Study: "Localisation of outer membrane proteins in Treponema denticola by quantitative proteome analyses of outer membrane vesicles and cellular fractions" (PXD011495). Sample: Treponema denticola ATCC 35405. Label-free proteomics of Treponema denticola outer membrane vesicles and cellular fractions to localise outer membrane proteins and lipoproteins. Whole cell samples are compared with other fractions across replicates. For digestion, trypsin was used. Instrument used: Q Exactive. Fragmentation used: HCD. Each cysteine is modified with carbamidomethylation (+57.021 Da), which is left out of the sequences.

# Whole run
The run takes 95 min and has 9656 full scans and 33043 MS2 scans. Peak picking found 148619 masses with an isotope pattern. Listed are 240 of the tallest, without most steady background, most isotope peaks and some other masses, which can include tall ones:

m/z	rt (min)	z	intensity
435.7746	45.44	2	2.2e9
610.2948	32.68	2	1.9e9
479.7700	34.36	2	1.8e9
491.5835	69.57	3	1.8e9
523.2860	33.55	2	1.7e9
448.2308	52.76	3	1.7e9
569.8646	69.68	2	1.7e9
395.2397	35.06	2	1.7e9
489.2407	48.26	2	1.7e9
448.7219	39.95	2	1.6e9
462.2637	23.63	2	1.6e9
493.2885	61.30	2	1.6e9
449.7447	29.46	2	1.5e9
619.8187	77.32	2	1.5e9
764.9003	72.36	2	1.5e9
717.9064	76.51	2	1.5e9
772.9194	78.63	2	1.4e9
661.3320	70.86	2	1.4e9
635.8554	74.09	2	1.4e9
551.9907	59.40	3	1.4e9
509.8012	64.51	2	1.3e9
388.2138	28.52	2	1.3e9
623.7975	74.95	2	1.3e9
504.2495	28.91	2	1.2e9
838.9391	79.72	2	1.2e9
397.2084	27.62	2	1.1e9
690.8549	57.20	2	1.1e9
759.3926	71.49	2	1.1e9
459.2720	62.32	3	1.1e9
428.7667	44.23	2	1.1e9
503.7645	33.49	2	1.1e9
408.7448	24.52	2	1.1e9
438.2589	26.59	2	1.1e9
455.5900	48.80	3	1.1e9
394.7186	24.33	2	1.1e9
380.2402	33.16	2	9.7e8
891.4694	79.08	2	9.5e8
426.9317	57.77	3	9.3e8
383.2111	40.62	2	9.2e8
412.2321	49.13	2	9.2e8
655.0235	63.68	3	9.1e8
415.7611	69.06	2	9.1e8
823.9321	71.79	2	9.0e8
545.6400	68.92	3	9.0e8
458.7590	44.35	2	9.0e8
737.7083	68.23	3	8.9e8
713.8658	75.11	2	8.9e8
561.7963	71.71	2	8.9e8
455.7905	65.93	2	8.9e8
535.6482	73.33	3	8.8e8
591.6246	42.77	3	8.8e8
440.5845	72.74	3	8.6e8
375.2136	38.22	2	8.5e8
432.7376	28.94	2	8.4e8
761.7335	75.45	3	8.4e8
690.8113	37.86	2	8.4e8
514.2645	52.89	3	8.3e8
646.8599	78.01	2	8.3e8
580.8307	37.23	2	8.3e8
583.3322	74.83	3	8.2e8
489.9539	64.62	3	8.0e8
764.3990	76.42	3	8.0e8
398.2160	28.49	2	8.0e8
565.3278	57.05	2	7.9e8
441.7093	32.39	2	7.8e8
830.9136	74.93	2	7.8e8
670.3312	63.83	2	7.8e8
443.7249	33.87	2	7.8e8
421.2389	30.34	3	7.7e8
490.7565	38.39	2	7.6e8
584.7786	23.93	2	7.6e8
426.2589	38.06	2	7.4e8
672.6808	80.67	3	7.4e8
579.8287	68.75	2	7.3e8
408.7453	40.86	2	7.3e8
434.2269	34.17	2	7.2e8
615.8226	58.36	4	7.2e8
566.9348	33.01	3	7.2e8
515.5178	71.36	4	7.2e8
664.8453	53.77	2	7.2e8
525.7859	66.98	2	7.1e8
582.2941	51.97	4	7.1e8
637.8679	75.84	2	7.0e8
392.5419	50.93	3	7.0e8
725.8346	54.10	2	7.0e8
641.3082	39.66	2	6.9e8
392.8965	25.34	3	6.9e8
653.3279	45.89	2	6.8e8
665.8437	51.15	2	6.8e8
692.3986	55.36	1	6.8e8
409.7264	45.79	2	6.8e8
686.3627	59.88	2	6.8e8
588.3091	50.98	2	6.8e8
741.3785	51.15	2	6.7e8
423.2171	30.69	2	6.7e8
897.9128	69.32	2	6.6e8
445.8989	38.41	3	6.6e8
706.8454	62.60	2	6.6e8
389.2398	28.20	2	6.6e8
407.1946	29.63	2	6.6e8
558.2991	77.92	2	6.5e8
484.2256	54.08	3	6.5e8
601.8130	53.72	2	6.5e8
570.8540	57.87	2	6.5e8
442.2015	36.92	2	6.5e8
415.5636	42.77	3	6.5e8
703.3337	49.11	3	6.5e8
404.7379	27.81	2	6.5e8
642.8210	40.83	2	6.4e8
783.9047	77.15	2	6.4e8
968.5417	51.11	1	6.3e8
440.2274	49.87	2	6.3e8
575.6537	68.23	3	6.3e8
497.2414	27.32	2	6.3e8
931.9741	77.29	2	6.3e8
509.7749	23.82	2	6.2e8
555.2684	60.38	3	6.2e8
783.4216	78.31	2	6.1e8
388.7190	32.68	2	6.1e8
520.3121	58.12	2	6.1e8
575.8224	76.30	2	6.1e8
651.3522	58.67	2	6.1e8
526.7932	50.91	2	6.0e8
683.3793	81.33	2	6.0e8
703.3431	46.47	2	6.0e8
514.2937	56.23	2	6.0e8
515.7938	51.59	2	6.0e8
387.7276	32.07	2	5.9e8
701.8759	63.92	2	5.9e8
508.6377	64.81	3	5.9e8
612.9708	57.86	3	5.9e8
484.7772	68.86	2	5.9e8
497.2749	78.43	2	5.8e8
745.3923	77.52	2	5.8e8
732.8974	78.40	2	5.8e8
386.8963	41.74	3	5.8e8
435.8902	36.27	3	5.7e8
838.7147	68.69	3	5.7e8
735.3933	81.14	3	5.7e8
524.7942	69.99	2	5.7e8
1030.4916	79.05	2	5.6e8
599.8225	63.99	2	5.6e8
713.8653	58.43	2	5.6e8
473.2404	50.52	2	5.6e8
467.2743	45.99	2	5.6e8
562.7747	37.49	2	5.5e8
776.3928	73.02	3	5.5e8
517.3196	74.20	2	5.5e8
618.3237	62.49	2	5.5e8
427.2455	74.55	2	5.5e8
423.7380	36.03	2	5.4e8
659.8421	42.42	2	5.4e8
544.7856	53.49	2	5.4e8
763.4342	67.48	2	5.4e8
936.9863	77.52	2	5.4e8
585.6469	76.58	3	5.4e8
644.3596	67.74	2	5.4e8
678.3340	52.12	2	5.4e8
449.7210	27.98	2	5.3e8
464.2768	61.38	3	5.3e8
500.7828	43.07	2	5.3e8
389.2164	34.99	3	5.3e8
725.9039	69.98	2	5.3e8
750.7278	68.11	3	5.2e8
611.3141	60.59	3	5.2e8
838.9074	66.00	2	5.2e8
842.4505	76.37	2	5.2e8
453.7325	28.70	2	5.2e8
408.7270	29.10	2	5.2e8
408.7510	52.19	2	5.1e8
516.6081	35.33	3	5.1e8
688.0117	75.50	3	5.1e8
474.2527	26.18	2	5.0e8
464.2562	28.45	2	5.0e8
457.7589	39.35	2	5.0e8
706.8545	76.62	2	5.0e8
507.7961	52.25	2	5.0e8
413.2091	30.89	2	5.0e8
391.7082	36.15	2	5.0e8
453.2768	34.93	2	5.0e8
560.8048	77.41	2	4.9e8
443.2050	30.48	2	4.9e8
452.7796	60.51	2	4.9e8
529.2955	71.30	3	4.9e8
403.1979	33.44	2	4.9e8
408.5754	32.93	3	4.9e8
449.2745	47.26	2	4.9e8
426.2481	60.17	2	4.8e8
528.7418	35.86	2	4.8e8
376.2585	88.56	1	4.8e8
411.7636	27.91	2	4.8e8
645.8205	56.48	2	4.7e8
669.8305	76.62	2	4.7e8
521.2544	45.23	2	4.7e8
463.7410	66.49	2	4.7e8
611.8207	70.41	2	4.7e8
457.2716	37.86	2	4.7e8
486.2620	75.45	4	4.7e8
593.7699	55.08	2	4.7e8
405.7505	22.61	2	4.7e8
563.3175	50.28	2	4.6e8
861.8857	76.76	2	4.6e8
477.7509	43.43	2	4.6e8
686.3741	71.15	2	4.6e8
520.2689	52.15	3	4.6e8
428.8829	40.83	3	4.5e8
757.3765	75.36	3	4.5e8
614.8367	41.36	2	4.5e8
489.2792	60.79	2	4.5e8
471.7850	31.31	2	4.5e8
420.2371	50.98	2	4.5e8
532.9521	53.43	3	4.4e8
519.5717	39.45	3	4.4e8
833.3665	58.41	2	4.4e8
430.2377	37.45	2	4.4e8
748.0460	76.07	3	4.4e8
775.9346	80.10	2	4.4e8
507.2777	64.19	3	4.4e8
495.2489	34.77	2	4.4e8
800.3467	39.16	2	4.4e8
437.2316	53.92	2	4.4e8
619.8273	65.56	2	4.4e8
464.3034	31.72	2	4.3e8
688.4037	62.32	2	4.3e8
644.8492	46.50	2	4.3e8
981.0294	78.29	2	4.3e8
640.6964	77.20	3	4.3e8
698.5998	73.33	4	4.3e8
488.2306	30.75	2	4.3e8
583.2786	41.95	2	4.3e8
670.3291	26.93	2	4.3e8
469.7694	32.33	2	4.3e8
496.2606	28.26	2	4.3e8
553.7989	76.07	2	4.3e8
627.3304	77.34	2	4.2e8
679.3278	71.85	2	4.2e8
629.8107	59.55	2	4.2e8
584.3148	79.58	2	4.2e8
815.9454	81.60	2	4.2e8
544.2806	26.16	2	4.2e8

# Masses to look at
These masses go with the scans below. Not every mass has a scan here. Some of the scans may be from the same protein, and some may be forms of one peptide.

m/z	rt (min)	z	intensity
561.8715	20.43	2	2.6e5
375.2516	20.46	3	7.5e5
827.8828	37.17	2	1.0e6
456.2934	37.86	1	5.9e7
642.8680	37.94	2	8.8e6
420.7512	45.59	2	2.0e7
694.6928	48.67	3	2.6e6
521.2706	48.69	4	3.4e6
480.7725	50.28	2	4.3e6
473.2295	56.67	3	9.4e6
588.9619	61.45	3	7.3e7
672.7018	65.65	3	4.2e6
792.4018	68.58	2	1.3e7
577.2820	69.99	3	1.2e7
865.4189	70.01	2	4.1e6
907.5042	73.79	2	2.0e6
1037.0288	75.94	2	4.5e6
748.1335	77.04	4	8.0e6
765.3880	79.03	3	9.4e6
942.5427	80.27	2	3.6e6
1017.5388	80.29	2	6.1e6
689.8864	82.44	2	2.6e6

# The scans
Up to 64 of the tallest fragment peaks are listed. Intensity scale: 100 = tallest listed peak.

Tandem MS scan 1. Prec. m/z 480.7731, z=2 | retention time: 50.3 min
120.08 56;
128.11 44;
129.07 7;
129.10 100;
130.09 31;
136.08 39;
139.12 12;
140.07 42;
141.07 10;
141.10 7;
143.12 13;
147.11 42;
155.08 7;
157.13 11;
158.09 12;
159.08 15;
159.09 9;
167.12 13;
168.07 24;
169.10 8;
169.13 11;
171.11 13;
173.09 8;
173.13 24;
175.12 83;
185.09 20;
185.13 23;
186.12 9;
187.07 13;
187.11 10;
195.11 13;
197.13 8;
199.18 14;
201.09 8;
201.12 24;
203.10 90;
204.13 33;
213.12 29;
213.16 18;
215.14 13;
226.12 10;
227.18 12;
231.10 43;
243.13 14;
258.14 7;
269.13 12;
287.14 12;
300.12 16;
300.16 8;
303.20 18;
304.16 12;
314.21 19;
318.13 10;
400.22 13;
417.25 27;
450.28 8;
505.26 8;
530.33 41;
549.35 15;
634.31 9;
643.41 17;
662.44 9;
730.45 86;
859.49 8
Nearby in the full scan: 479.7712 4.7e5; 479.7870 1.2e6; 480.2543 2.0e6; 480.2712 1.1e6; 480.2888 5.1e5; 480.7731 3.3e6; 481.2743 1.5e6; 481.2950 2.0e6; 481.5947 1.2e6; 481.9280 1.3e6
Best match: TESLLLER
Match probability: 99%
Protein: Sigma-54 dependent transcriptional regulator, putative (TDE_2309, Q73KB0)
Peak annotations: 158.09 -> y(1)-17, 175.12 -> y(1), 203.10 -> a(2), 231.10 -> b(2), 287.14 -> y(2)-17, 300.12 -> b(3)-18, 304.16 -> y(2), 314.21 -> SLL internal, 318.13 -> b(3), 400.22 -> y(3)-17, 417.25 -> y(3), 530.33 -> y(4), 643.41 -> y(5), 730.45 -> y(6), 859.49 -> y(7)

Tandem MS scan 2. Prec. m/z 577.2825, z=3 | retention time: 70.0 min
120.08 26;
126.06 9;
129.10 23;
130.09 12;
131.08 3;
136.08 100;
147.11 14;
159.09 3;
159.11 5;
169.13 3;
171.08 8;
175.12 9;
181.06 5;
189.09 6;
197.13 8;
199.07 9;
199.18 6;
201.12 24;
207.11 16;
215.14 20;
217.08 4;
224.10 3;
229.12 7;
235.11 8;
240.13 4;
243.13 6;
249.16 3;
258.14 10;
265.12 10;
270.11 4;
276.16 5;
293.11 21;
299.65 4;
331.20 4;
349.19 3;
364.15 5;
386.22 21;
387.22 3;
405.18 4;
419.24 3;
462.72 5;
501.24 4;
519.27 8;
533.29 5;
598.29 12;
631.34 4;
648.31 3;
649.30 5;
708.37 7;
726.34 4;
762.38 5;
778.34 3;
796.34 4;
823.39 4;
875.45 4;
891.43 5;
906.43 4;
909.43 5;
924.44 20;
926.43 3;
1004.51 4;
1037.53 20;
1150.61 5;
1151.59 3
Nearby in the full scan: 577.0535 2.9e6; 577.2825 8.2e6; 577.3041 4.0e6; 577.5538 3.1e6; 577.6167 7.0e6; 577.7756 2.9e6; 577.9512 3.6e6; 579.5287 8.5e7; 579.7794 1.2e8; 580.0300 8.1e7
Best match: ESAYEILTDRFEEK
Match probability: 99%
Protein: Helicase HerA-like C-terminal domain-containing protein (TDE_1312, Q73N44)
Peak annotations: 120.08 -> imm. F, 129.10 -> y(1)-18, 130.09 -> y(1)-17, 136.08 -> imm. Y, 147.11 -> y(1), 189.09 -> a(2), 197.13 -> LT-18 internal, 199.07 -> b(2)-18, 207.11 -> AY-28 internal, 215.14 -> LT internal, 217.08 -> b(2), 235.11 -> AY internal, 243.13 -> EI internal, 258.14 -> y(2)-18, 265.12 -> YE-28 internal, 270.11 -> b(3)-18, 276.16 -> y(2), 293.11 -> YE internal, 364.15 -> AYE internal, 462.72 -> y(7)(2+), 519.27 -> y(8)(2+), 708.37 -> y(5), 823.39 -> y(6), 906.43 -> y(7)-18, 924.44 -> y(7), 1037.53 -> y(8), 1150.61 -> y(9)

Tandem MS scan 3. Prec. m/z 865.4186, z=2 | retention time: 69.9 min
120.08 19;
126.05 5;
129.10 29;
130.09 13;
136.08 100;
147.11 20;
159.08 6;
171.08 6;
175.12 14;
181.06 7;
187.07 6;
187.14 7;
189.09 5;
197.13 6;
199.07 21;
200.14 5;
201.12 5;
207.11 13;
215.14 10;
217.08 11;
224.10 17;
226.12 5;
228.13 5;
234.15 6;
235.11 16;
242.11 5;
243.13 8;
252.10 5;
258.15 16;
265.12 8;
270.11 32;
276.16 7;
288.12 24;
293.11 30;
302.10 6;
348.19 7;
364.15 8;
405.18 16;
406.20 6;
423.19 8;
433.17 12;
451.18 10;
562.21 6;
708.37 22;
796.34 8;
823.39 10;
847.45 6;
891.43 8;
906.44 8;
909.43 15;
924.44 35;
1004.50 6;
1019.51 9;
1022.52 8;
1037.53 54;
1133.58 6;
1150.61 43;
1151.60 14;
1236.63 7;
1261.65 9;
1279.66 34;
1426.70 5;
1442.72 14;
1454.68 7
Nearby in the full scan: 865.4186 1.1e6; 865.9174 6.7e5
The same neutral mass as scan 2, in a different charge state and at about the same time. The peaks in common include that scan's b(2), y(1), y(2), y(5), y(6), y(7), y(8) and y(9).
Best match: ESAYEILTDRFEEK
Match probability: 99%
Protein: Helicase HerA-like C-terminal domain-containing protein (TDE_1312, Q73N44)
Peak annotations: 120.08 -> imm. F, 129.10 -> y(1)-18, 130.09 -> y(1)-17, 136.08 -> imm. Y, 147.11 -> y(1), 159.08 -> SA internal, 187.14 -> LT-28 internal, 189.09 -> a(2), 197.13 -> LT-18 internal, 199.07 -> b(2)-18, 207.11 -> AY-28 internal, 215.14 -> LT internal, 217.08 -> b(2), 235.11 -> AY internal, 243.13 -> EI internal, 258.15 -> y(2)-18, 265.12 -> YE-28 internal, 270.11 -> b(3)-18, 276.16 -> y(2), 288.12 -> b(3), 293.11 -> YE internal, 364.15 -> AYE internal, 423.19 -> a(4), 433.17 -> b(4)-18, 451.18 -> b(4), 708.37 -> y(5), 823.39 -> y(6), 906.44 -> y(7)-18, 924.44 -> y(7), 1019.51 -> y(8)-18, 1037.53 -> y(8), 1133.58 -> y(9)-17, 1150.61 -> y(9), 1261.65 -> y(10)-18, 1279.66 -> y(10), 1442.72 -> y(11), 1454.68 -> b(12)

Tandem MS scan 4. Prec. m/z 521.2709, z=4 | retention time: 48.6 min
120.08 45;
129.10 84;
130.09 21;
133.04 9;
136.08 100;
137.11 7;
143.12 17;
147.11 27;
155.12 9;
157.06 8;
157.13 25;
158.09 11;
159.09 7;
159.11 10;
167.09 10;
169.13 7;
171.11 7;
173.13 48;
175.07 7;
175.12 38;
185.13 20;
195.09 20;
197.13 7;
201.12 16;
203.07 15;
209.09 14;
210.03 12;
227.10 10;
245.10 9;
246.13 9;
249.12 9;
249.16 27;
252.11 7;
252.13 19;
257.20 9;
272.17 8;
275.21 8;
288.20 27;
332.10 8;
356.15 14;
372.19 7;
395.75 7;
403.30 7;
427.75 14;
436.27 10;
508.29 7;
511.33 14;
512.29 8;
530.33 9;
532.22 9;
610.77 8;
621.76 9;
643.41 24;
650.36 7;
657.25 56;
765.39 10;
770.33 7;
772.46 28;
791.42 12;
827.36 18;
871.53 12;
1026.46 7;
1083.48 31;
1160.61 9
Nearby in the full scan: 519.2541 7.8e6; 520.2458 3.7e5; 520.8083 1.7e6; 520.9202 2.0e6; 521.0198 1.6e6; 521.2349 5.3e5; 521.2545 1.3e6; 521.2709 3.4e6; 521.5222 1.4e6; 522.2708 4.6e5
Best match: SLGNCIYISDSPEEIKKK picked at isotope +1
Match probability: 90%
Protein: Tryptophan--tRNA ligase (TDE_1588, Q73MC1)
Peak annotations: 129.10 -> y(1)-18, 130.09 -> y(1)-17, 133.04 -> imm. C(cam), 136.08 -> imm. Y, 147.11 -> y(1), 173.13 -> a(2), 201.12 -> b(2), 257.20 -> y(2)-18, 275.21 -> y(2), 332.10 -> GNC internal, 356.15 -> PEE internal, 372.19 -> b(4), 403.30 -> y(3), 427.75 -> y(7)-17(2+), 436.27 -> y(7)(2+), 532.22 -> b(5), 871.53 -> y(7), 1160.61 -> y(10)

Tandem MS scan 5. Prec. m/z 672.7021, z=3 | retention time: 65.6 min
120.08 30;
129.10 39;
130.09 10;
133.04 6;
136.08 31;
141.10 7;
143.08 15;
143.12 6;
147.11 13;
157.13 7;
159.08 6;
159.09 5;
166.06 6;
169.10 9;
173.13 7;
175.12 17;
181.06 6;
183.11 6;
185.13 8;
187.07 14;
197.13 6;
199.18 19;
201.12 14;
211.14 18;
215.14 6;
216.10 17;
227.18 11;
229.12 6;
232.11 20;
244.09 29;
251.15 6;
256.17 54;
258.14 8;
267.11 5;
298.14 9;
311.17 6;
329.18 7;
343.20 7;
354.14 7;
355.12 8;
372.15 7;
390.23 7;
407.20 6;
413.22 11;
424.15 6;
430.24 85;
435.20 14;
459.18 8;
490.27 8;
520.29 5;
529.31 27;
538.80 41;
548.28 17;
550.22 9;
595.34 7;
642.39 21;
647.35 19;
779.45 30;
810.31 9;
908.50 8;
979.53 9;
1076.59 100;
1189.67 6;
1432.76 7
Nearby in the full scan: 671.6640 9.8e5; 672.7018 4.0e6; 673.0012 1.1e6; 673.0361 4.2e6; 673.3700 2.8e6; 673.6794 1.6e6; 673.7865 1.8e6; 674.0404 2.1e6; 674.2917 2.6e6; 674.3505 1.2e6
Best match: AAILSQGGEIPAEHLVPGTR
Match probability: 99%
Protein: Sigma-54 dependent transcriptional regulator, putative (TDE_2309, Q73KB0)
Peak annotations: 141.10 -> PA-28 internal, 143.08 -> b(2), 157.13 -> AI-28 internal, 159.08 -> GT internal, 169.10 -> PA internal, 173.13 -> LS-28 internal, 175.12 -> y(1), 183.11 -> LS-18 internal, 185.13 -> AI internal, 187.07 -> GE internal, 197.13 -> VP internal, 199.18 -> IL-28 internal, 201.12 -> LS internal, 211.14 -> IP internal, 216.10 -> SQ internal, 227.18 -> IL internal, 244.09 -> GGE internal, 251.15 -> HL internal, 256.17 -> b(3), 267.11 -> EH internal, 298.14 -> PAE internal, 311.17 -> LSQ-18 internal, 329.18 -> LSQ internal, 372.15 -> QGGE internal, 390.23 -> y(7)(2+), 413.22 -> y(4)-17, 430.24 -> y(4), 435.20 -> PAEH internal, 490.27 -> y(9)(2+), 529.31 -> y(5), 538.80 -> y(10)(2+), 548.28 -> PAEHL internal, 595.34 -> y(11)(2+), 642.39 -> y(6), 647.35 -> PAEHLV internal, 779.45 -> y(7), 908.50 -> y(8), 979.53 -> y(9), 1076.59 -> y(10), 1189.67 -> y(11), 1432.76 -> y(14)

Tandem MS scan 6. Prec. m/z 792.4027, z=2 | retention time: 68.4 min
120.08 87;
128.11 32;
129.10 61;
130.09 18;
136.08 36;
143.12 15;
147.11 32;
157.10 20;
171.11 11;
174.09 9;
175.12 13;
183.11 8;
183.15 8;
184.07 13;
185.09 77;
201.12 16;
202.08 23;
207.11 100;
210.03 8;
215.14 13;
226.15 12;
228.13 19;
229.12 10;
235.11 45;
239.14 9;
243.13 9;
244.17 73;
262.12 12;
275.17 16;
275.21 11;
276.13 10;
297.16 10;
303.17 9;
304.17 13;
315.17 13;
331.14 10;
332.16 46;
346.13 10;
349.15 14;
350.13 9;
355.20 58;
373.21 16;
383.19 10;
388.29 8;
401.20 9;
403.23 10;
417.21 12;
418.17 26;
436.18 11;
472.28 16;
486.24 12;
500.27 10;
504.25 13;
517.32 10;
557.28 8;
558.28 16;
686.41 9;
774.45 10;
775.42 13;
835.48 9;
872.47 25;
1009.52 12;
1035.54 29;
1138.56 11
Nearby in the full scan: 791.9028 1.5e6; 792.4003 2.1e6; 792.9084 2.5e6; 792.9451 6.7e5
Best match: SFNSLYGETLVEPK
Match probability: 99%
Protein: Tryptophan--tRNA ligase (TDE_1588, Q73MC1)
Peak annotations: 120.08 -> imm. F, 129.10 -> y(1)-18, 130.09 -> y(1)-17, 136.08 -> imm. Y, 147.11 -> y(1), 174.09 -> NS-28 internal, 183.11 -> SL-18 internal, 184.07 -> NS-18 internal, 201.12 -> SL internal, 202.08 -> NS internal, 207.11 -> a(2), 215.14 -> TL internal, 226.15 -> y(2)-18, 229.12 -> VE internal, 235.11 -> b(2), 244.17 -> y(2), 262.12 -> FN internal, 297.16 -> NSL-18 internal, 315.17 -> NSL internal, 331.14 -> b(3)-18, 349.15 -> b(3), 350.13 -> YGE internal, 355.20 -> y(3)-18, 373.21 -> y(3), 401.20 -> GETL internal, 418.17 -> b(4)-18, 436.18 -> b(4), 472.28 -> y(4), 686.41 -> y(6), 872.47 -> y(8), 1035.54 -> y(9)

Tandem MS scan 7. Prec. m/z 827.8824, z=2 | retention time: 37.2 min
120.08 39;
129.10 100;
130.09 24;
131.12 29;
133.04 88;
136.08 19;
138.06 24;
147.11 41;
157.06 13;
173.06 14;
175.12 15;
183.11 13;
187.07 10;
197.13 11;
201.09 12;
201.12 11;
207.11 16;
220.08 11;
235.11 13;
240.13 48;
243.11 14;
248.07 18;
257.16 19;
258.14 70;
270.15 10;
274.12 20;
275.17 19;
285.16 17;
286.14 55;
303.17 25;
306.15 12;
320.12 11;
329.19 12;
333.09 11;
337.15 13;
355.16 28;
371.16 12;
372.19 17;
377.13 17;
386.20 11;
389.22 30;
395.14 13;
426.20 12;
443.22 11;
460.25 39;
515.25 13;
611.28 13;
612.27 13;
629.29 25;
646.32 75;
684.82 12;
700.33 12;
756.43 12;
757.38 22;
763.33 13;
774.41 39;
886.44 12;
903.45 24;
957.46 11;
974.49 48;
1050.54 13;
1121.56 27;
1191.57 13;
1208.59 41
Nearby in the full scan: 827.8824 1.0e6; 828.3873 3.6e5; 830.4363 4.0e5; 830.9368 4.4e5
Best match: GDLCSFAEKGEANQK picked at isotope +1
Match probability: 99%
Protein: Helicase HerA-like C-terminal domain-containing protein (TDE_1312, Q73N44)
Peak annotations: 120.08 -> imm. F, 129.10 -> y(1)-18, 130.09 -> y(1)-17, 133.04 -> imm. C(cam), 147.11 -> y(1), 173.06 -> b(2), 187.07 -> GE internal, 201.09 -> AE internal, 207.11 -> SF-28 internal, 220.08 -> CS-28 internal, 235.11 -> SF internal, 243.11 -> NQ internal, 248.07 -> CS internal, 257.16 -> y(2)-18, 258.14 -> a(3), 274.12 -> LC internal, 275.17 -> y(2), 286.14 -> b(3), 306.15 -> SFA internal, 372.19 -> y(3)-17, 377.13 -> CSF-18 internal, 386.20 -> AEKG internal, 389.22 -> y(3), 395.14 -> CSF internal, 443.22 -> y(4)-17, 460.25 -> y(4), 629.29 -> y(6)-17, 646.32 -> y(6), 684.82 -> y(12)(2+), 757.38 -> y(7)-17, 774.41 -> y(7), 903.45 -> y(8), 957.46 -> y(9)-17, 974.49 -> y(9), 1121.56 -> y(10), 1191.57 -> y(11)-17, 1208.59 -> y(11)

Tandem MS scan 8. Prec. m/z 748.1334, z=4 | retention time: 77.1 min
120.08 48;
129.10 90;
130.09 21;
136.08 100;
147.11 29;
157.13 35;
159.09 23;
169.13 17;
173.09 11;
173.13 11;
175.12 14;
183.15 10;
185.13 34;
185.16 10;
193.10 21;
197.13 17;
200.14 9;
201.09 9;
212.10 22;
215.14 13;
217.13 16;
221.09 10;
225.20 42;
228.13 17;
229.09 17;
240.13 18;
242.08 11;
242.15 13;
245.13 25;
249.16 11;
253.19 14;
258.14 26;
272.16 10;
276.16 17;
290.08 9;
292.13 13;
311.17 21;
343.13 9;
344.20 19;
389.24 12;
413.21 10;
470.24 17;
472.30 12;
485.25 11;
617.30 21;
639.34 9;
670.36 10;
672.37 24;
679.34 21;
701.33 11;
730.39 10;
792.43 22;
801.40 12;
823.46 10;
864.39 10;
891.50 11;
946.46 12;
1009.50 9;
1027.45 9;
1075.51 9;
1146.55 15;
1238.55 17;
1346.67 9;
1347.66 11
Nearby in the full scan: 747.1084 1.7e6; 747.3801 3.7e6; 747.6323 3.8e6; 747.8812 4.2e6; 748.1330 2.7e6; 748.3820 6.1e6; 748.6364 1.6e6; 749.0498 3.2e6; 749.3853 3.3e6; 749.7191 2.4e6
Best match: AEKPFVPVNCSALVQSLAESEIFGHEK picked at isotope +3
Match probability: 90%
Protein: Sigma-54 dependent transcriptional regulator, putative (TDE_2309, Q73KB0)
Peak annotations: 120.08 -> imm. F, 129.10 -> y(1)-18, 130.09 -> y(1)-17, 147.11 -> y(1), 173.09 -> a(2), 201.09 -> b(2), 258.14 -> y(2)-18, 272.16 -> SAL internal, 276.16 -> y(2), 311.17 -> b(3)-18, 344.20 -> PFV internal, 413.21 -> y(3), 470.24 -> y(4), 472.30 -> KPFV internal, 617.30 -> y(5), 672.37 -> b(6), 730.39 -> y(6), 946.46 -> y(8), 1075.51 -> y(9), 1146.55 -> y(10), 1346.67 -> y(12), 1347.66 -> b(25)-17(2+)

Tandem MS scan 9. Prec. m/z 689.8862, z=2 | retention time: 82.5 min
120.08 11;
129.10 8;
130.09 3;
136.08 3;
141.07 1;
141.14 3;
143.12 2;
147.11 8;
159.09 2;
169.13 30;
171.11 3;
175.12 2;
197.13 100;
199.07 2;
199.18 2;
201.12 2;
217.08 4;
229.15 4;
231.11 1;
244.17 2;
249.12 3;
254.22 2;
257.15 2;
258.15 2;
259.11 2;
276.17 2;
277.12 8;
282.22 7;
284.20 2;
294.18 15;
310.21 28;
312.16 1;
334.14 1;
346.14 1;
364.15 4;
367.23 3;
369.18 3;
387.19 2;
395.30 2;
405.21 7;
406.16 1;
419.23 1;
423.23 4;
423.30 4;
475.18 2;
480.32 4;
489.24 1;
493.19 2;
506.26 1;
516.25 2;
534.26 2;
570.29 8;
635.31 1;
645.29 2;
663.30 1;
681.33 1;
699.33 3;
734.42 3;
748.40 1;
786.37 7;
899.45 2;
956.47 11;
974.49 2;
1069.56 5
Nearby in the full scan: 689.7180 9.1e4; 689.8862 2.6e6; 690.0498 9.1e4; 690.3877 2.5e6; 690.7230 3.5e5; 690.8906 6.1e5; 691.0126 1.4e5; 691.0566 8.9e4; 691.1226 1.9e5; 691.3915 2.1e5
Best match: (+26.02)-LGLLGLSEFEFK
Match probability: 90%
Protein: Helicase HerA-like C-terminal domain-containing protein (TDE_1312, Q73N44)
Peak annotations: 120.08 -> imm. F, 129.10 -> y(1)-18, 130.09 -> y(1)-17, 143.12 -> GL-28 internal, 147.11 -> y(1), 169.13 -> a(2), 171.11 -> GL internal, 197.13 -> b(2), 199.07 -> SE-18 internal, 201.12 -> LS internal, 217.08 -> SE internal, 249.12 -> EF-28 internal, 258.15 -> GLS internal, 259.11 -> EF-18 internal, 276.17 -> y(2)-18, 277.12 -> EF internal, 282.22 -> a(3), 284.20 -> GLL internal, 294.18 -> y(2), 310.21 -> b(3), 346.14 -> SEF-18 internal, 364.15 -> SEF internal, 387.19 -> GLSE internal, 395.30 -> a(4), 405.21 -> y(3)-18, 406.16 -> EFE internal, 423.23 -> y(3), 423.30 -> b(4), 480.32 -> b(5), 493.19 -> SEFE internal, 570.29 -> y(4), 681.33 -> y(5)-18, 699.33 -> y(5), 786.37 -> y(6), 899.45 -> y(7), 956.47 -> y(8), 1069.56 -> y(9)

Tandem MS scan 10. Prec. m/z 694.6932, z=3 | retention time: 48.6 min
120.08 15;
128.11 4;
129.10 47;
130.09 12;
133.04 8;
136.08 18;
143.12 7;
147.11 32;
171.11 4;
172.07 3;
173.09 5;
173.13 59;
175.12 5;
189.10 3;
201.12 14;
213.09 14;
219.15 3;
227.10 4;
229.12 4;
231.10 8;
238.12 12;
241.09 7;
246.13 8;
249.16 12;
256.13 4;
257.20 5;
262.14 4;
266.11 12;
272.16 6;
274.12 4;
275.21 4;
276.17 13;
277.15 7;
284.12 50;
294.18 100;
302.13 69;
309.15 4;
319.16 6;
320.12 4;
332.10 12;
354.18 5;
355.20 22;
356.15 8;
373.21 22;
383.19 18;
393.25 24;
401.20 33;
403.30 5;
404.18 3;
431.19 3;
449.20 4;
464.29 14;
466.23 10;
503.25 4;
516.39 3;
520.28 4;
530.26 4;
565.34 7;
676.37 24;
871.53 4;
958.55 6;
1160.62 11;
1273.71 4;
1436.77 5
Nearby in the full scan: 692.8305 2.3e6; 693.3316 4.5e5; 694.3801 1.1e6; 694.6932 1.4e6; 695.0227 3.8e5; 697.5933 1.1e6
Best match: SLGNCIYISDSPEEIKKK picked at isotope +1
Match probability: 99%
Protein: Tryptophan--tRNA ligase (TDE_1588, Q73MC1)
Peak annotations: 129.10 -> y(1)-18, 130.09 -> y(1)-17, 133.04 -> imm. C(cam), 136.08 -> imm. Y, 147.11 -> y(1), 173.13 -> a(2), 201.12 -> b(2), 257.20 -> y(2)-18, 275.21 -> y(2), 332.10 -> GNC internal, 354.18 -> b(4)-18, 356.15 -> PEE internal, 403.30 -> y(3), 516.39 -> y(4), 871.53 -> y(7), 958.55 -> y(8), 1160.62 -> y(10), 1273.71 -> y(11), 1436.77 -> y(12)

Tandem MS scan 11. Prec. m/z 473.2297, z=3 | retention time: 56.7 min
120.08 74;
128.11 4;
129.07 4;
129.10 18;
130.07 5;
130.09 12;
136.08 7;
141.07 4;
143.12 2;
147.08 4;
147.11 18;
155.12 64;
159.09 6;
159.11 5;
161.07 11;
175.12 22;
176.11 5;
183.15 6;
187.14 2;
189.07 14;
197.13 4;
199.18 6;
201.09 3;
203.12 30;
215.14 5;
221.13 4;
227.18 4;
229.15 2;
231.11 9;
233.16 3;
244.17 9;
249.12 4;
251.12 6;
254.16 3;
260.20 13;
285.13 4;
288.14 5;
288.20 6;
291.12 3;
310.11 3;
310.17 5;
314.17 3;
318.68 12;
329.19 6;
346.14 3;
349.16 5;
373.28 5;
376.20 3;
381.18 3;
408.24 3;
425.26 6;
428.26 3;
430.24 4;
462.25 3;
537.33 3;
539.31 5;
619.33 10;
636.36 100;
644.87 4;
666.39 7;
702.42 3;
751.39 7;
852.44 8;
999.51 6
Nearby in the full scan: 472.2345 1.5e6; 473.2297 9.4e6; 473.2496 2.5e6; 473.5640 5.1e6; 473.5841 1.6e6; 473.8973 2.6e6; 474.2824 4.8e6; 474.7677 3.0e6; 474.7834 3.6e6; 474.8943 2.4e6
Best match: VMGMFTDPNHLR
Match probability: 99%
Protein: Tryptophan--tRNA ligase (TDE_1588, Q73MC1)
Peak annotations: 120.08 -> imm. F, 161.07 -> MG-28 internal, 175.12 -> y(1), 189.07 -> MG internal, 203.12 -> a(2), 221.13 -> FT-28 internal, 231.11 -> b(2), 249.12 -> FT internal, 288.14 -> b(3), 288.20 -> y(2), 310.17 -> y(5)-17(2+), 318.68 -> y(5)(2+), 349.16 -> PNH internal, 376.20 -> y(6)(2+), 408.24 -> y(3)-17, 425.26 -> y(3), 462.25 -> PNHL internal, 539.31 -> y(4), 619.33 -> y(5)-17, 636.36 -> y(5), 751.39 -> y(6), 852.44 -> y(7), 999.51 -> y(8)

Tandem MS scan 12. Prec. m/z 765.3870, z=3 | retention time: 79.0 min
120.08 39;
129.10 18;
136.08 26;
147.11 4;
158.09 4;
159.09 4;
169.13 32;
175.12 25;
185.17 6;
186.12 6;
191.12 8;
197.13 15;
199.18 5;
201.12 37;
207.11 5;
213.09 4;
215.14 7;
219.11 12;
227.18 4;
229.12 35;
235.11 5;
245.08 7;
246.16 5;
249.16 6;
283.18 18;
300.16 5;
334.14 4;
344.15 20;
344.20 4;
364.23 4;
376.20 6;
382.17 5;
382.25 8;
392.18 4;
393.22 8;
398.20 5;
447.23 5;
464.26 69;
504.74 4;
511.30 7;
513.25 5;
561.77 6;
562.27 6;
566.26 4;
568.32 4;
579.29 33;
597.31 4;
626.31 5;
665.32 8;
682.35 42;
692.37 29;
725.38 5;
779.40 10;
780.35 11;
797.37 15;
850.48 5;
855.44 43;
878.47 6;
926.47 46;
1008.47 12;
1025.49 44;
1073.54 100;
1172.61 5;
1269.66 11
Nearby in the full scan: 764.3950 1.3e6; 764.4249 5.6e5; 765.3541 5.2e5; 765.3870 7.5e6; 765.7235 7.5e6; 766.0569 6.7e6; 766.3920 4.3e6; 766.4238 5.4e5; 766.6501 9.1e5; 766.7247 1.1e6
Best match: VEDPGKVEGNPVFAYLDAFAR
Match probability: 99%
Protein: Tryptophan--tRNA ligase (TDE_1588, Q73MC1)
Peak annotations: 120.08 -> imm. F, 136.08 -> imm. Y, 158.09 -> y(1)-17, 169.13 -> PV-28 internal, 175.12 -> y(1), 186.12 -> GK internal, 191.12 -> FA-28 internal, 197.13 -> PV internal, 201.12 -> a(2), 207.11 -> AY-28 internal, 213.09 -> DP internal, 219.11 -> FA internal, 229.12 -> b(2), 235.11 -> AY internal, 245.08 -> ED internal, 246.16 -> y(2), 283.18 -> PGK internal, 300.16 -> LDA internal, 334.14 -> DAF internal, 344.15 -> b(3), 344.20 -> PVF internal, 376.20 -> y(3)-17, 382.17 -> FAY internal, 382.25 -> PGKV internal, 392.18 -> YLD internal, 393.22 -> y(3), 398.20 -> DPGK internal, 447.23 -> y(4)-17, 464.26 -> y(4), 504.74 -> b(10)-17(2+), 513.25 -> b(10)(2+), 561.77 -> b(11)(2+), 562.27 -> b(11)(2+)+i, 579.29 -> y(5), 626.31 -> b(6), 692.37 -> y(6), 725.38 -> b(7), 855.44 -> y(7), 926.47 -> y(8), 1008.47 -> b(10)-17, 1025.49 -> b(10), 1073.54 -> y(9), 1172.61 -> y(10), 1269.66 -> y(11)

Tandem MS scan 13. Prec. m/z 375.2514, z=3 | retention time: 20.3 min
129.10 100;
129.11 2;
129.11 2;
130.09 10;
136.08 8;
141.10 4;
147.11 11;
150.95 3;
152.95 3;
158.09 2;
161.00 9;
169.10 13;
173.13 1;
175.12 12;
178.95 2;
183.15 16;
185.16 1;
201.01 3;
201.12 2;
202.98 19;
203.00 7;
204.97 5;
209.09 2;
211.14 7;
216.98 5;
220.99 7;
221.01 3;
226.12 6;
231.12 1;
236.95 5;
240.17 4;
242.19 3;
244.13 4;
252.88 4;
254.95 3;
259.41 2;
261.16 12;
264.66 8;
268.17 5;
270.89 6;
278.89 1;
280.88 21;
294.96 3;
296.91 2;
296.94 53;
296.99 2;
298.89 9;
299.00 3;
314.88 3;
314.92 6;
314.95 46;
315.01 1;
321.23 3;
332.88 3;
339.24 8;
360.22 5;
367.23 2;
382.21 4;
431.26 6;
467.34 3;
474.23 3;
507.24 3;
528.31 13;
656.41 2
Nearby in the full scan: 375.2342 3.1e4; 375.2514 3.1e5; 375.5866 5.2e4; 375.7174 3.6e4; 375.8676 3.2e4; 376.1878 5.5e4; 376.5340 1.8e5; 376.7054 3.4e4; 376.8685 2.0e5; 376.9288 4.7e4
Best match: KKPLKPAVNK picked at isotope +1
Match probability: 99%
Protein: Sigma-54 dependent transcriptional regulator, putative (TDE_2309, Q73KB0)
Peak annotations: 129.10 -> b(2)(2+), 130.09 -> y(1)-17, 147.11 -> y(1), 240.17 -> b(2)-17, 244.13 -> y(2)-17, 261.16 -> y(2), 264.66 -> y(5)(2+), 268.17 -> PAV internal, 339.24 -> KPL internal, 360.22 -> y(3), 382.21 -> PAVN internal, 431.26 -> y(4), 467.34 -> b(4), 528.31 -> y(5), 656.41 -> y(6)

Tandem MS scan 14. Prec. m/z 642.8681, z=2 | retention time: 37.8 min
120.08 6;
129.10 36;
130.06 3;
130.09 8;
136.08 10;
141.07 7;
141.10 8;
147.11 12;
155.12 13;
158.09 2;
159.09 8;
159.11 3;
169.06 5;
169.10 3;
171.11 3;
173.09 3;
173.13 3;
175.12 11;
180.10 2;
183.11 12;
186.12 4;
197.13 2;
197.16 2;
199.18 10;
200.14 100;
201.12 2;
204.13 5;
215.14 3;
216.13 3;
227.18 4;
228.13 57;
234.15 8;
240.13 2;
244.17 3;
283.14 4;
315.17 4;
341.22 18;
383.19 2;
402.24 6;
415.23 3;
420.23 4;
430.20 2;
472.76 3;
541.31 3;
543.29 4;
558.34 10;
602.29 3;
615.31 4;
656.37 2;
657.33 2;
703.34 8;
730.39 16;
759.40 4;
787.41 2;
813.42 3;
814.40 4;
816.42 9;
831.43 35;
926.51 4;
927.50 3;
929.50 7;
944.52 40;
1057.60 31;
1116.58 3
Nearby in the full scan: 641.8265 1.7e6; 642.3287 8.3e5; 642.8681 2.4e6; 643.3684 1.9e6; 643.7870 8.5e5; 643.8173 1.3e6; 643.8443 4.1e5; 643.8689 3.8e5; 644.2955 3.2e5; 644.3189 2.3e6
Best match: NIILTGDRPTGK
Match probability: 99%
Protein: Tryptophan--tRNA ligase (TDE_1588, Q73MC1)
Peak annotations: 129.10 -> y(1)-18, 130.09 -> y(1)-17, 147.11 -> y(1), 186.12 -> y(2)-18, 197.13 -> LT-18 internal, 199.18 -> II-28 internal, 200.14 -> a(2), 204.13 -> y(2), 215.14 -> LT internal, 227.18 -> II internal, 228.13 -> b(2), 341.22 -> b(3), 402.24 -> y(4), 430.20 -> TGDR internal, 472.76 -> y(9)(2+), 541.31 -> b(10)(2+), 558.34 -> y(5), 730.39 -> y(7), 813.42 -> y(8)-18, 814.40 -> y(8)-17, 831.43 -> y(8), 926.51 -> y(9)-18, 944.52 -> y(9), 1057.60 -> y(10)

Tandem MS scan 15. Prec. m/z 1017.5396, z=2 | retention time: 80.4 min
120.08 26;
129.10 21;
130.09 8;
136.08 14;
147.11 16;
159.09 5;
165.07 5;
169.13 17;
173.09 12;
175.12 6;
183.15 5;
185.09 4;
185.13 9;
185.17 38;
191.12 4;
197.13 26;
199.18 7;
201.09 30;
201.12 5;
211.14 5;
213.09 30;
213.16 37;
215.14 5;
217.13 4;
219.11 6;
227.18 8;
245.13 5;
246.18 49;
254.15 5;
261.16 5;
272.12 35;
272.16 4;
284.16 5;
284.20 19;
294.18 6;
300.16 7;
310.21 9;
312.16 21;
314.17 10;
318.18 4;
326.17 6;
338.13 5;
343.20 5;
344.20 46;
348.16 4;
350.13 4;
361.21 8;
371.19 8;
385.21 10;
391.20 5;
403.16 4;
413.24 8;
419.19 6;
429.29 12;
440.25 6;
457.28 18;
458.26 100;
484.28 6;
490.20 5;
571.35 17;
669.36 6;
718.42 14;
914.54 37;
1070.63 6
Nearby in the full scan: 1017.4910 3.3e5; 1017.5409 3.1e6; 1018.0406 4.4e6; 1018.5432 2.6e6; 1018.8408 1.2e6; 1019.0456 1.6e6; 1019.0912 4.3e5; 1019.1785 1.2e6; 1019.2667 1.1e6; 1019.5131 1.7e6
Best match: VIAEAFSDMGVPVFLPDVK
Match probability: 99%
Protein: Helicase HerA-like C-terminal domain-containing protein (TDE_1312, Q73N44)
Peak annotations: 120.08 -> imm. F, 129.10 -> y(1)-18, 130.09 -> y(1)-17, 147.11 -> y(1), 169.13 -> VP-28 internal, 173.09 -> AE-28 internal, 183.15 -> LP-28 internal, 185.09 -> PD-28 internal, 185.13 -> IA internal, 185.17 -> a(2), 191.12 -> AF-28 internal, 197.13 -> VP internal, 201.09 -> AE internal, 211.14 -> LP internal, 213.09 -> PD internal, 213.16 -> b(2), 219.11 -> AF internal, 246.18 -> y(2), 254.15 -> GVP internal, 261.16 -> FL internal, 272.12 -> AEA internal, 284.20 -> b(3), 312.16 -> PDV internal, 314.17 -> IAE internal, 326.17 -> LPD internal, 343.20 -> y(3)-18, 344.20 -> PVF internal, 348.16 -> EAF internal, 350.13 -> FSD internal, 361.21 -> y(3), 385.21 -> IAEA internal, 403.16 -> DMGV internal, 413.24 -> b(4), 419.19 -> AEAF internal, 440.25 -> y(4)-18, 457.28 -> PVFL internal, 458.26 -> y(4), 484.28 -> b(5), 571.35 -> y(5), 669.36 -> PVFLPD internal, 718.42 -> y(6), 914.54 -> y(8), 1070.63 -> y(10)

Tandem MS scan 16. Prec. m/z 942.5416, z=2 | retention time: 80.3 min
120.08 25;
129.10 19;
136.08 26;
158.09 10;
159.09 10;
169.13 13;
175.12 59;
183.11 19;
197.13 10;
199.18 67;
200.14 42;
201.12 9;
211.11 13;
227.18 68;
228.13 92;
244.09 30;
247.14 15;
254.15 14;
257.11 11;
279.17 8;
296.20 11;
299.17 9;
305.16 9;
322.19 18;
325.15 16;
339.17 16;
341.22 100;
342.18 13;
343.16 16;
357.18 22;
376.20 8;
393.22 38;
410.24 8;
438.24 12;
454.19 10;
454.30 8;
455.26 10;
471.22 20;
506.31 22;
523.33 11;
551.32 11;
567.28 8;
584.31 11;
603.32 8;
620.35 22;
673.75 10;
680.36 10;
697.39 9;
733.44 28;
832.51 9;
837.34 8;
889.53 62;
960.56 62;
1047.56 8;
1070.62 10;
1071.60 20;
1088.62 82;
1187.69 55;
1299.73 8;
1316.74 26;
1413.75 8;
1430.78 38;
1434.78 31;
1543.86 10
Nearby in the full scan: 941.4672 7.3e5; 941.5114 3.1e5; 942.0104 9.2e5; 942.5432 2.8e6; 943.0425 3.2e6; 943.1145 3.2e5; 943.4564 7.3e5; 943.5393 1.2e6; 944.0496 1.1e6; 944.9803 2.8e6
Best match: LLNLNEVQAGVLNIAFR
Match probability: 99%
Protein: Helicase HerA-like C-terminal domain-containing protein (TDE_1312, Q73N44)
Peak annotations: 120.08 -> imm. F, 158.09 -> y(1)-17, 175.12 -> y(1), 199.18 -> a(2), 200.14 -> LN-28 internal, 227.18 -> b(2), 228.13 -> LN internal, 244.09 -> NE internal, 299.17 -> VQA internal, 305.16 -> y(2)-17, 322.19 -> y(2), 325.15 -> NEV-18 internal, 339.17 -> LNE-18 internal, 341.22 -> b(3), 342.18 -> NLN internal, 343.16 -> NEV internal, 357.18 -> LNE internal, 376.20 -> y(3)-17, 393.22 -> y(3), 454.30 -> b(4), 455.26 -> LNLN internal, 471.22 -> NLNE internal, 506.31 -> y(4), 551.32 -> b(5)-17, 603.32 -> y(5)-17, 620.35 -> y(5), 680.36 -> b(6)-17, 697.39 -> b(6), 733.44 -> y(6), 832.51 -> y(7), 889.53 -> y(8), 960.56 -> y(9), 1071.60 -> y(10)-17, 1088.62 -> y(10), 1187.69 -> y(11), 1316.74 -> y(12), 1413.75 -> y(13)-17, 1430.78 -> y(13), 1543.86 -> y(14)

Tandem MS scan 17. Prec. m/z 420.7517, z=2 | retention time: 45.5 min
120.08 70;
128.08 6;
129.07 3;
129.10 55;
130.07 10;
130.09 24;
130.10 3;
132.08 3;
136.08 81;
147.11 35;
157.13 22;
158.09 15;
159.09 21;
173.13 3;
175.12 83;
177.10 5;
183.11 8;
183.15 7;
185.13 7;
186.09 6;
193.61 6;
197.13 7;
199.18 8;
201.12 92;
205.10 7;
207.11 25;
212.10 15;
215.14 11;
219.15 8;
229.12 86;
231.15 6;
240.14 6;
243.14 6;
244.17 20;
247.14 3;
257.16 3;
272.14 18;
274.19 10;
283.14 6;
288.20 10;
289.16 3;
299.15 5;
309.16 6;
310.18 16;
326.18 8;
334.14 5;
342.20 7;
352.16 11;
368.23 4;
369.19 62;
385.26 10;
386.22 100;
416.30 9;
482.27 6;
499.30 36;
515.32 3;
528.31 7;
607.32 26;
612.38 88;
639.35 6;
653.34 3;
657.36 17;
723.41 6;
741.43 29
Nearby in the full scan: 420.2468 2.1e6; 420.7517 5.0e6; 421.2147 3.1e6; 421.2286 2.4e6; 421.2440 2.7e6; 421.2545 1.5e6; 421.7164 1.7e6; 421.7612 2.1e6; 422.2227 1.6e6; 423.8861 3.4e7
Best match: VELLPNR
Match probability: 99%
Protein: Helicase HerA-like C-terminal domain-containing protein (TDE_1312, Q73N44)
Peak annotations: 158.09 -> y(1)-17, 175.12 -> y(1), 201.12 -> a(2), 212.10 -> PN internal, 215.14 -> EL-28 internal, 229.12 -> b(2), 243.14 -> EL internal, 272.14 -> y(2)-17, 289.16 -> y(2), 342.20 -> b(3), 369.19 -> y(3)-17, 386.22 -> y(3), 482.27 -> y(4)-17, 499.30 -> y(4), 612.38 -> y(5), 723.41 -> y(6)-18, 741.43 -> y(6)

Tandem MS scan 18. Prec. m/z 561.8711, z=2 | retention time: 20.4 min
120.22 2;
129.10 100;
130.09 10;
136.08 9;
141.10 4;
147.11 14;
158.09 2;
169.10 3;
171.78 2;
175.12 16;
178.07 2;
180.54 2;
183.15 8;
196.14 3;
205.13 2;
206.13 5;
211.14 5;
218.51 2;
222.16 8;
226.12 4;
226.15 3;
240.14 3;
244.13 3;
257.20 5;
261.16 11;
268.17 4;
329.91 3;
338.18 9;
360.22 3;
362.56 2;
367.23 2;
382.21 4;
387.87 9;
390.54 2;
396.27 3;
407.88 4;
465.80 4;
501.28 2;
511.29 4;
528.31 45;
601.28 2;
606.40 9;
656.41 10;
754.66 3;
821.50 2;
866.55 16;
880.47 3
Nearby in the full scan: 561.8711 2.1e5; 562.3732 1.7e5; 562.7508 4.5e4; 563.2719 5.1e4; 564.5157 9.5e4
Best match: KKPLKPAVNK
Match probability: 95%
Protein: Sigma-54 dependent transcriptional regulator, putative (TDE_2309, Q73KB0)
Peak annotations: 129.10 -> y(1)-18, 130.09 -> y(1)-17, 147.11 -> y(1), 244.13 -> y(2)-17, 257.20 -> b(2), 261.16 -> y(2), 268.17 -> PAV internal, 360.22 -> y(3), 382.21 -> PAVN internal, 511.29 -> y(5)-17, 528.31 -> y(5), 656.41 -> y(6), 866.55 -> y(8)

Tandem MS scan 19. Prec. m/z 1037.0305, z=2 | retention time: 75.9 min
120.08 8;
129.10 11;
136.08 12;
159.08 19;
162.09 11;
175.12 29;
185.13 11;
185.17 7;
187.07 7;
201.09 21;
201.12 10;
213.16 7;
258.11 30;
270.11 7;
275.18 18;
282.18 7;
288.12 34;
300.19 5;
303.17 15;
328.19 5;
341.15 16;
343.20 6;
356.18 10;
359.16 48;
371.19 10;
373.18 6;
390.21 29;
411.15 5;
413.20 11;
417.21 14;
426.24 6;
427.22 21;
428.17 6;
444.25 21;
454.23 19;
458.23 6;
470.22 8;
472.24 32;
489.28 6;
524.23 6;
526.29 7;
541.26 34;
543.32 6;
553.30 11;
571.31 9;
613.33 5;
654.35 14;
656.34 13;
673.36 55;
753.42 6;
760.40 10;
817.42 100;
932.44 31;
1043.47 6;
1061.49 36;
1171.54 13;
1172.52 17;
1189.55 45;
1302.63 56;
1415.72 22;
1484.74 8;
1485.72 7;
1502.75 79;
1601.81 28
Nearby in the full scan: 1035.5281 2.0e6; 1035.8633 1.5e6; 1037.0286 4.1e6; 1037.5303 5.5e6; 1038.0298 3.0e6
Best match: TGEALVSLLQEDGSPSVSQR
Match probability: 99%
Protein: Helicase HerA-like C-terminal domain-containing protein (TDE_1312, Q73N44)
Peak annotations: 159.08 -> b(2), 175.12 -> y(1), 185.13 -> AL internal, 185.17 -> LV-28 internal, 187.07 -> GE internal, 201.09 -> EA internal, 201.12 -> SL internal, 213.16 -> LV internal, 258.11 -> QE internal, 270.11 -> b(3)-18, 282.18 -> LVS-18 internal, 288.12 -> b(3), 300.19 -> LVS internal, 341.15 -> b(4)-18, 359.16 -> b(4), 371.19 -> LQE internal, 373.18 -> y(3)-17, 390.21 -> y(3), 444.25 -> a(5), 454.23 -> b(5)-18, 472.24 -> b(5), 489.28 -> y(4), 543.32 -> a(6), 553.30 -> b(6)-18, 571.31 -> b(6), 656.34 -> y(6)-17, 673.36 -> y(6), 753.42 -> b(8)-18, 760.40 -> y(7), 817.42 -> y(8), 932.44 -> y(9), 1043.47 -> y(10)-18, 1061.49 -> y(10), 1171.54 -> y(11)-18, 1172.52 -> y(11)-17, 1189.55 -> y(11), 1302.63 -> y(12), 1415.72 -> y(13), 1484.74 -> y(14)-18, 1485.72 -> y(14)-17, 1502.75 -> y(14), 1601.81 -> y(15)

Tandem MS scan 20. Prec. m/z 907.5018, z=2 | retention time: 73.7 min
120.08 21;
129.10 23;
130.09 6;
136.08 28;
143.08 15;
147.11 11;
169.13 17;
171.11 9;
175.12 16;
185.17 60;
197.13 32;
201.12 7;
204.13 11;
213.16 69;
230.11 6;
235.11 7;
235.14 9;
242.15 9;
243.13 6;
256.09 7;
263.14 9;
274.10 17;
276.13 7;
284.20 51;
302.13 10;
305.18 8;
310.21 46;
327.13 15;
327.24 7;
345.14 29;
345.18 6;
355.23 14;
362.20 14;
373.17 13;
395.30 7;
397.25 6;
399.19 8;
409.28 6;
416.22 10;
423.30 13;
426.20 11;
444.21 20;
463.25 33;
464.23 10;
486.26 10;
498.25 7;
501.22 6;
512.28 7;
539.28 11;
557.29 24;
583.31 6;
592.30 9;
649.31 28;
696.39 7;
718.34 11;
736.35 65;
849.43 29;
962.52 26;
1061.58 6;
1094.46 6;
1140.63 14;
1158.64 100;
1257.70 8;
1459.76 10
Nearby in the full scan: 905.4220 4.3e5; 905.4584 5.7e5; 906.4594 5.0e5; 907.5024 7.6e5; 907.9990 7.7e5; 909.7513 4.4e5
Best match: LVAASDVPVLISGETGTGK
Match probability: 99%
Protein: Sigma-54 dependent transcriptional regulator, putative (TDE_2309, Q73KB0)
Peak annotations: 129.10 -> y(1)-18, 130.09 -> y(1)-17, 143.08 -> AA internal, 147.11 -> y(1), 169.13 -> VP-28 internal, 171.11 -> VA internal, 185.17 -> a(2), 197.13 -> VP internal, 201.12 -> IS internal, 204.13 -> y(2), 213.16 -> b(2), 230.11 -> AAS internal, 242.15 -> VAA internal, 256.09 -> ASD-18 internal, 274.10 -> ASD internal, 284.20 -> b(3), 302.13 -> SDV internal, 305.18 -> y(3), 310.21 -> PVL internal, 327.24 -> a(4), 345.14 -> AASD internal, 345.18 -> y(4)-17, 355.23 -> b(4), 362.20 -> y(4), 373.17 -> ASDV internal, 399.19 -> SDVP internal, 409.28 -> VPVL internal, 416.22 -> y(9)-18(2+), 423.30 -> PVLI internal, 463.25 -> y(5), 539.28 -> b(6)-18, 557.29 -> b(6), 592.30 -> y(6), 649.31 -> y(7), 718.34 -> y(8)-18, 736.35 -> y(8), 849.43 -> y(9), 962.52 -> y(10), 1061.58 -> y(11), 1140.63 -> y(12)-18, 1158.64 -> y(12), 1257.70 -> y(13), 1459.76 -> y(15)

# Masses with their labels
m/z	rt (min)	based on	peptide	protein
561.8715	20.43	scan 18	KKPLKPAVNK	Sigma-54 dependent transcriptional regulator, putative (Q73KB0)
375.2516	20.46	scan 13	KKPLKPAVNK picked at isotope +1	Sigma-54 dependent transcriptional regulator, putative (Q73KB0)
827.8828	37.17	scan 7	GDLCSFAEKGEANQK picked at isotope +1	Helicase HerA-like C-terminal domain-containing protein (Q73N44)
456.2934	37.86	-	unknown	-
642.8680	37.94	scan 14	NIILTGDRPTGK	Tryptophan--tRNA ligase (Q73MC1)
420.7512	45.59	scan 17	VELLPNR	Helicase HerA-like C-terminal domain-containing protein (Q73N44)
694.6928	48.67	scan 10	SLGNCIYISDSPEEIKKK picked at isotope +1	Tryptophan--tRNA ligase (Q73MC1)
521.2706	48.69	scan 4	SLGNCIYISDSPEEIKKK picked at isotope +1	Tryptophan--tRNA ligase (Q73MC1)
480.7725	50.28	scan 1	TESLLLER	Sigma-54 dependent transcriptional regulator, putative (Q73KB0)
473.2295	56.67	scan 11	VMGMFTDPNHLR	Tryptophan--tRNA ligase (Q73MC1)
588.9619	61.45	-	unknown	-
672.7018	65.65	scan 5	AAILSQGGEIPAEHLVPGTR	Sigma-54 dependent transcriptional regulator, putative (Q73KB0)
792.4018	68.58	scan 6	SFNSLYGETLVEPK	Tryptophan--tRNA ligase (Q73MC1)
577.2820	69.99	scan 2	ESAYEILTDRFEEK	Helicase HerA-like C-terminal domain-containing protein (Q73N44)
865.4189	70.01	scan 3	ESAYEILTDRFEEK	Helicase HerA-like C-terminal domain-containing protein (Q73N44)
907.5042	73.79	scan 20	LVAASDVPVLISGETGTGK	Sigma-54 dependent transcriptional regulator, putative (Q73KB0)
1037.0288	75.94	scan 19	TGEALVSLLQEDGSPSVSQR	Helicase HerA-like C-terminal domain-containing protein (Q73N44)
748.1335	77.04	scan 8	AEKPFVPVNCSALVQSLAESEIFGHEK picked at isotope +3	Sigma-54 dependent transcriptional regulator, putative (Q73KB0)
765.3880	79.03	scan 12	VEDPGKVEGNPVFAYLDAFAR	Tryptophan--tRNA ligase (Q73MC1)
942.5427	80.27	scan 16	LLNLNEVQAGVLNIAFR	Helicase HerA-like C-terminal domain-containing protein (Q73N44)
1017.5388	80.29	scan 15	VIAEAFSDMGVPVFLPDVK	Helicase HerA-like C-terminal domain-containing protein (Q73N44)
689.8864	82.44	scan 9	(+26.02)-LGLLGLSEFEFK	Helicase HerA-like C-terminal domain-containing protein (Q73N44)

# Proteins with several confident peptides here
- Scans 1, 5, 8, 13, 18 and 20: 5 peptides of Sigma-54 dependent transcriptional regulator, putative (TDE_2309, Q73KB0). These scans cover residues 165-172, 202-220, 234-260, 413-432 and 442-451 of its 513 residues.
- Scans 2, 3, 7, 9, 15, 16, 17 and 19: 7 peptides of Helicase HerA-like C-terminal domain-containing protein (TDE_1312, Q73N44). These scans cover residues 14-20, 41-74, 79-90, 122-138, 357-376 and 414-427 of its 515 residues.
- Scans 4, 6, 10, 11, 12 and 14: 5 peptides of Tryptophan--tRNA ligase (TDE_1588, Q73MC1). These scans cover residues 3-14, 176-189 and 213-263 of its 357 residues.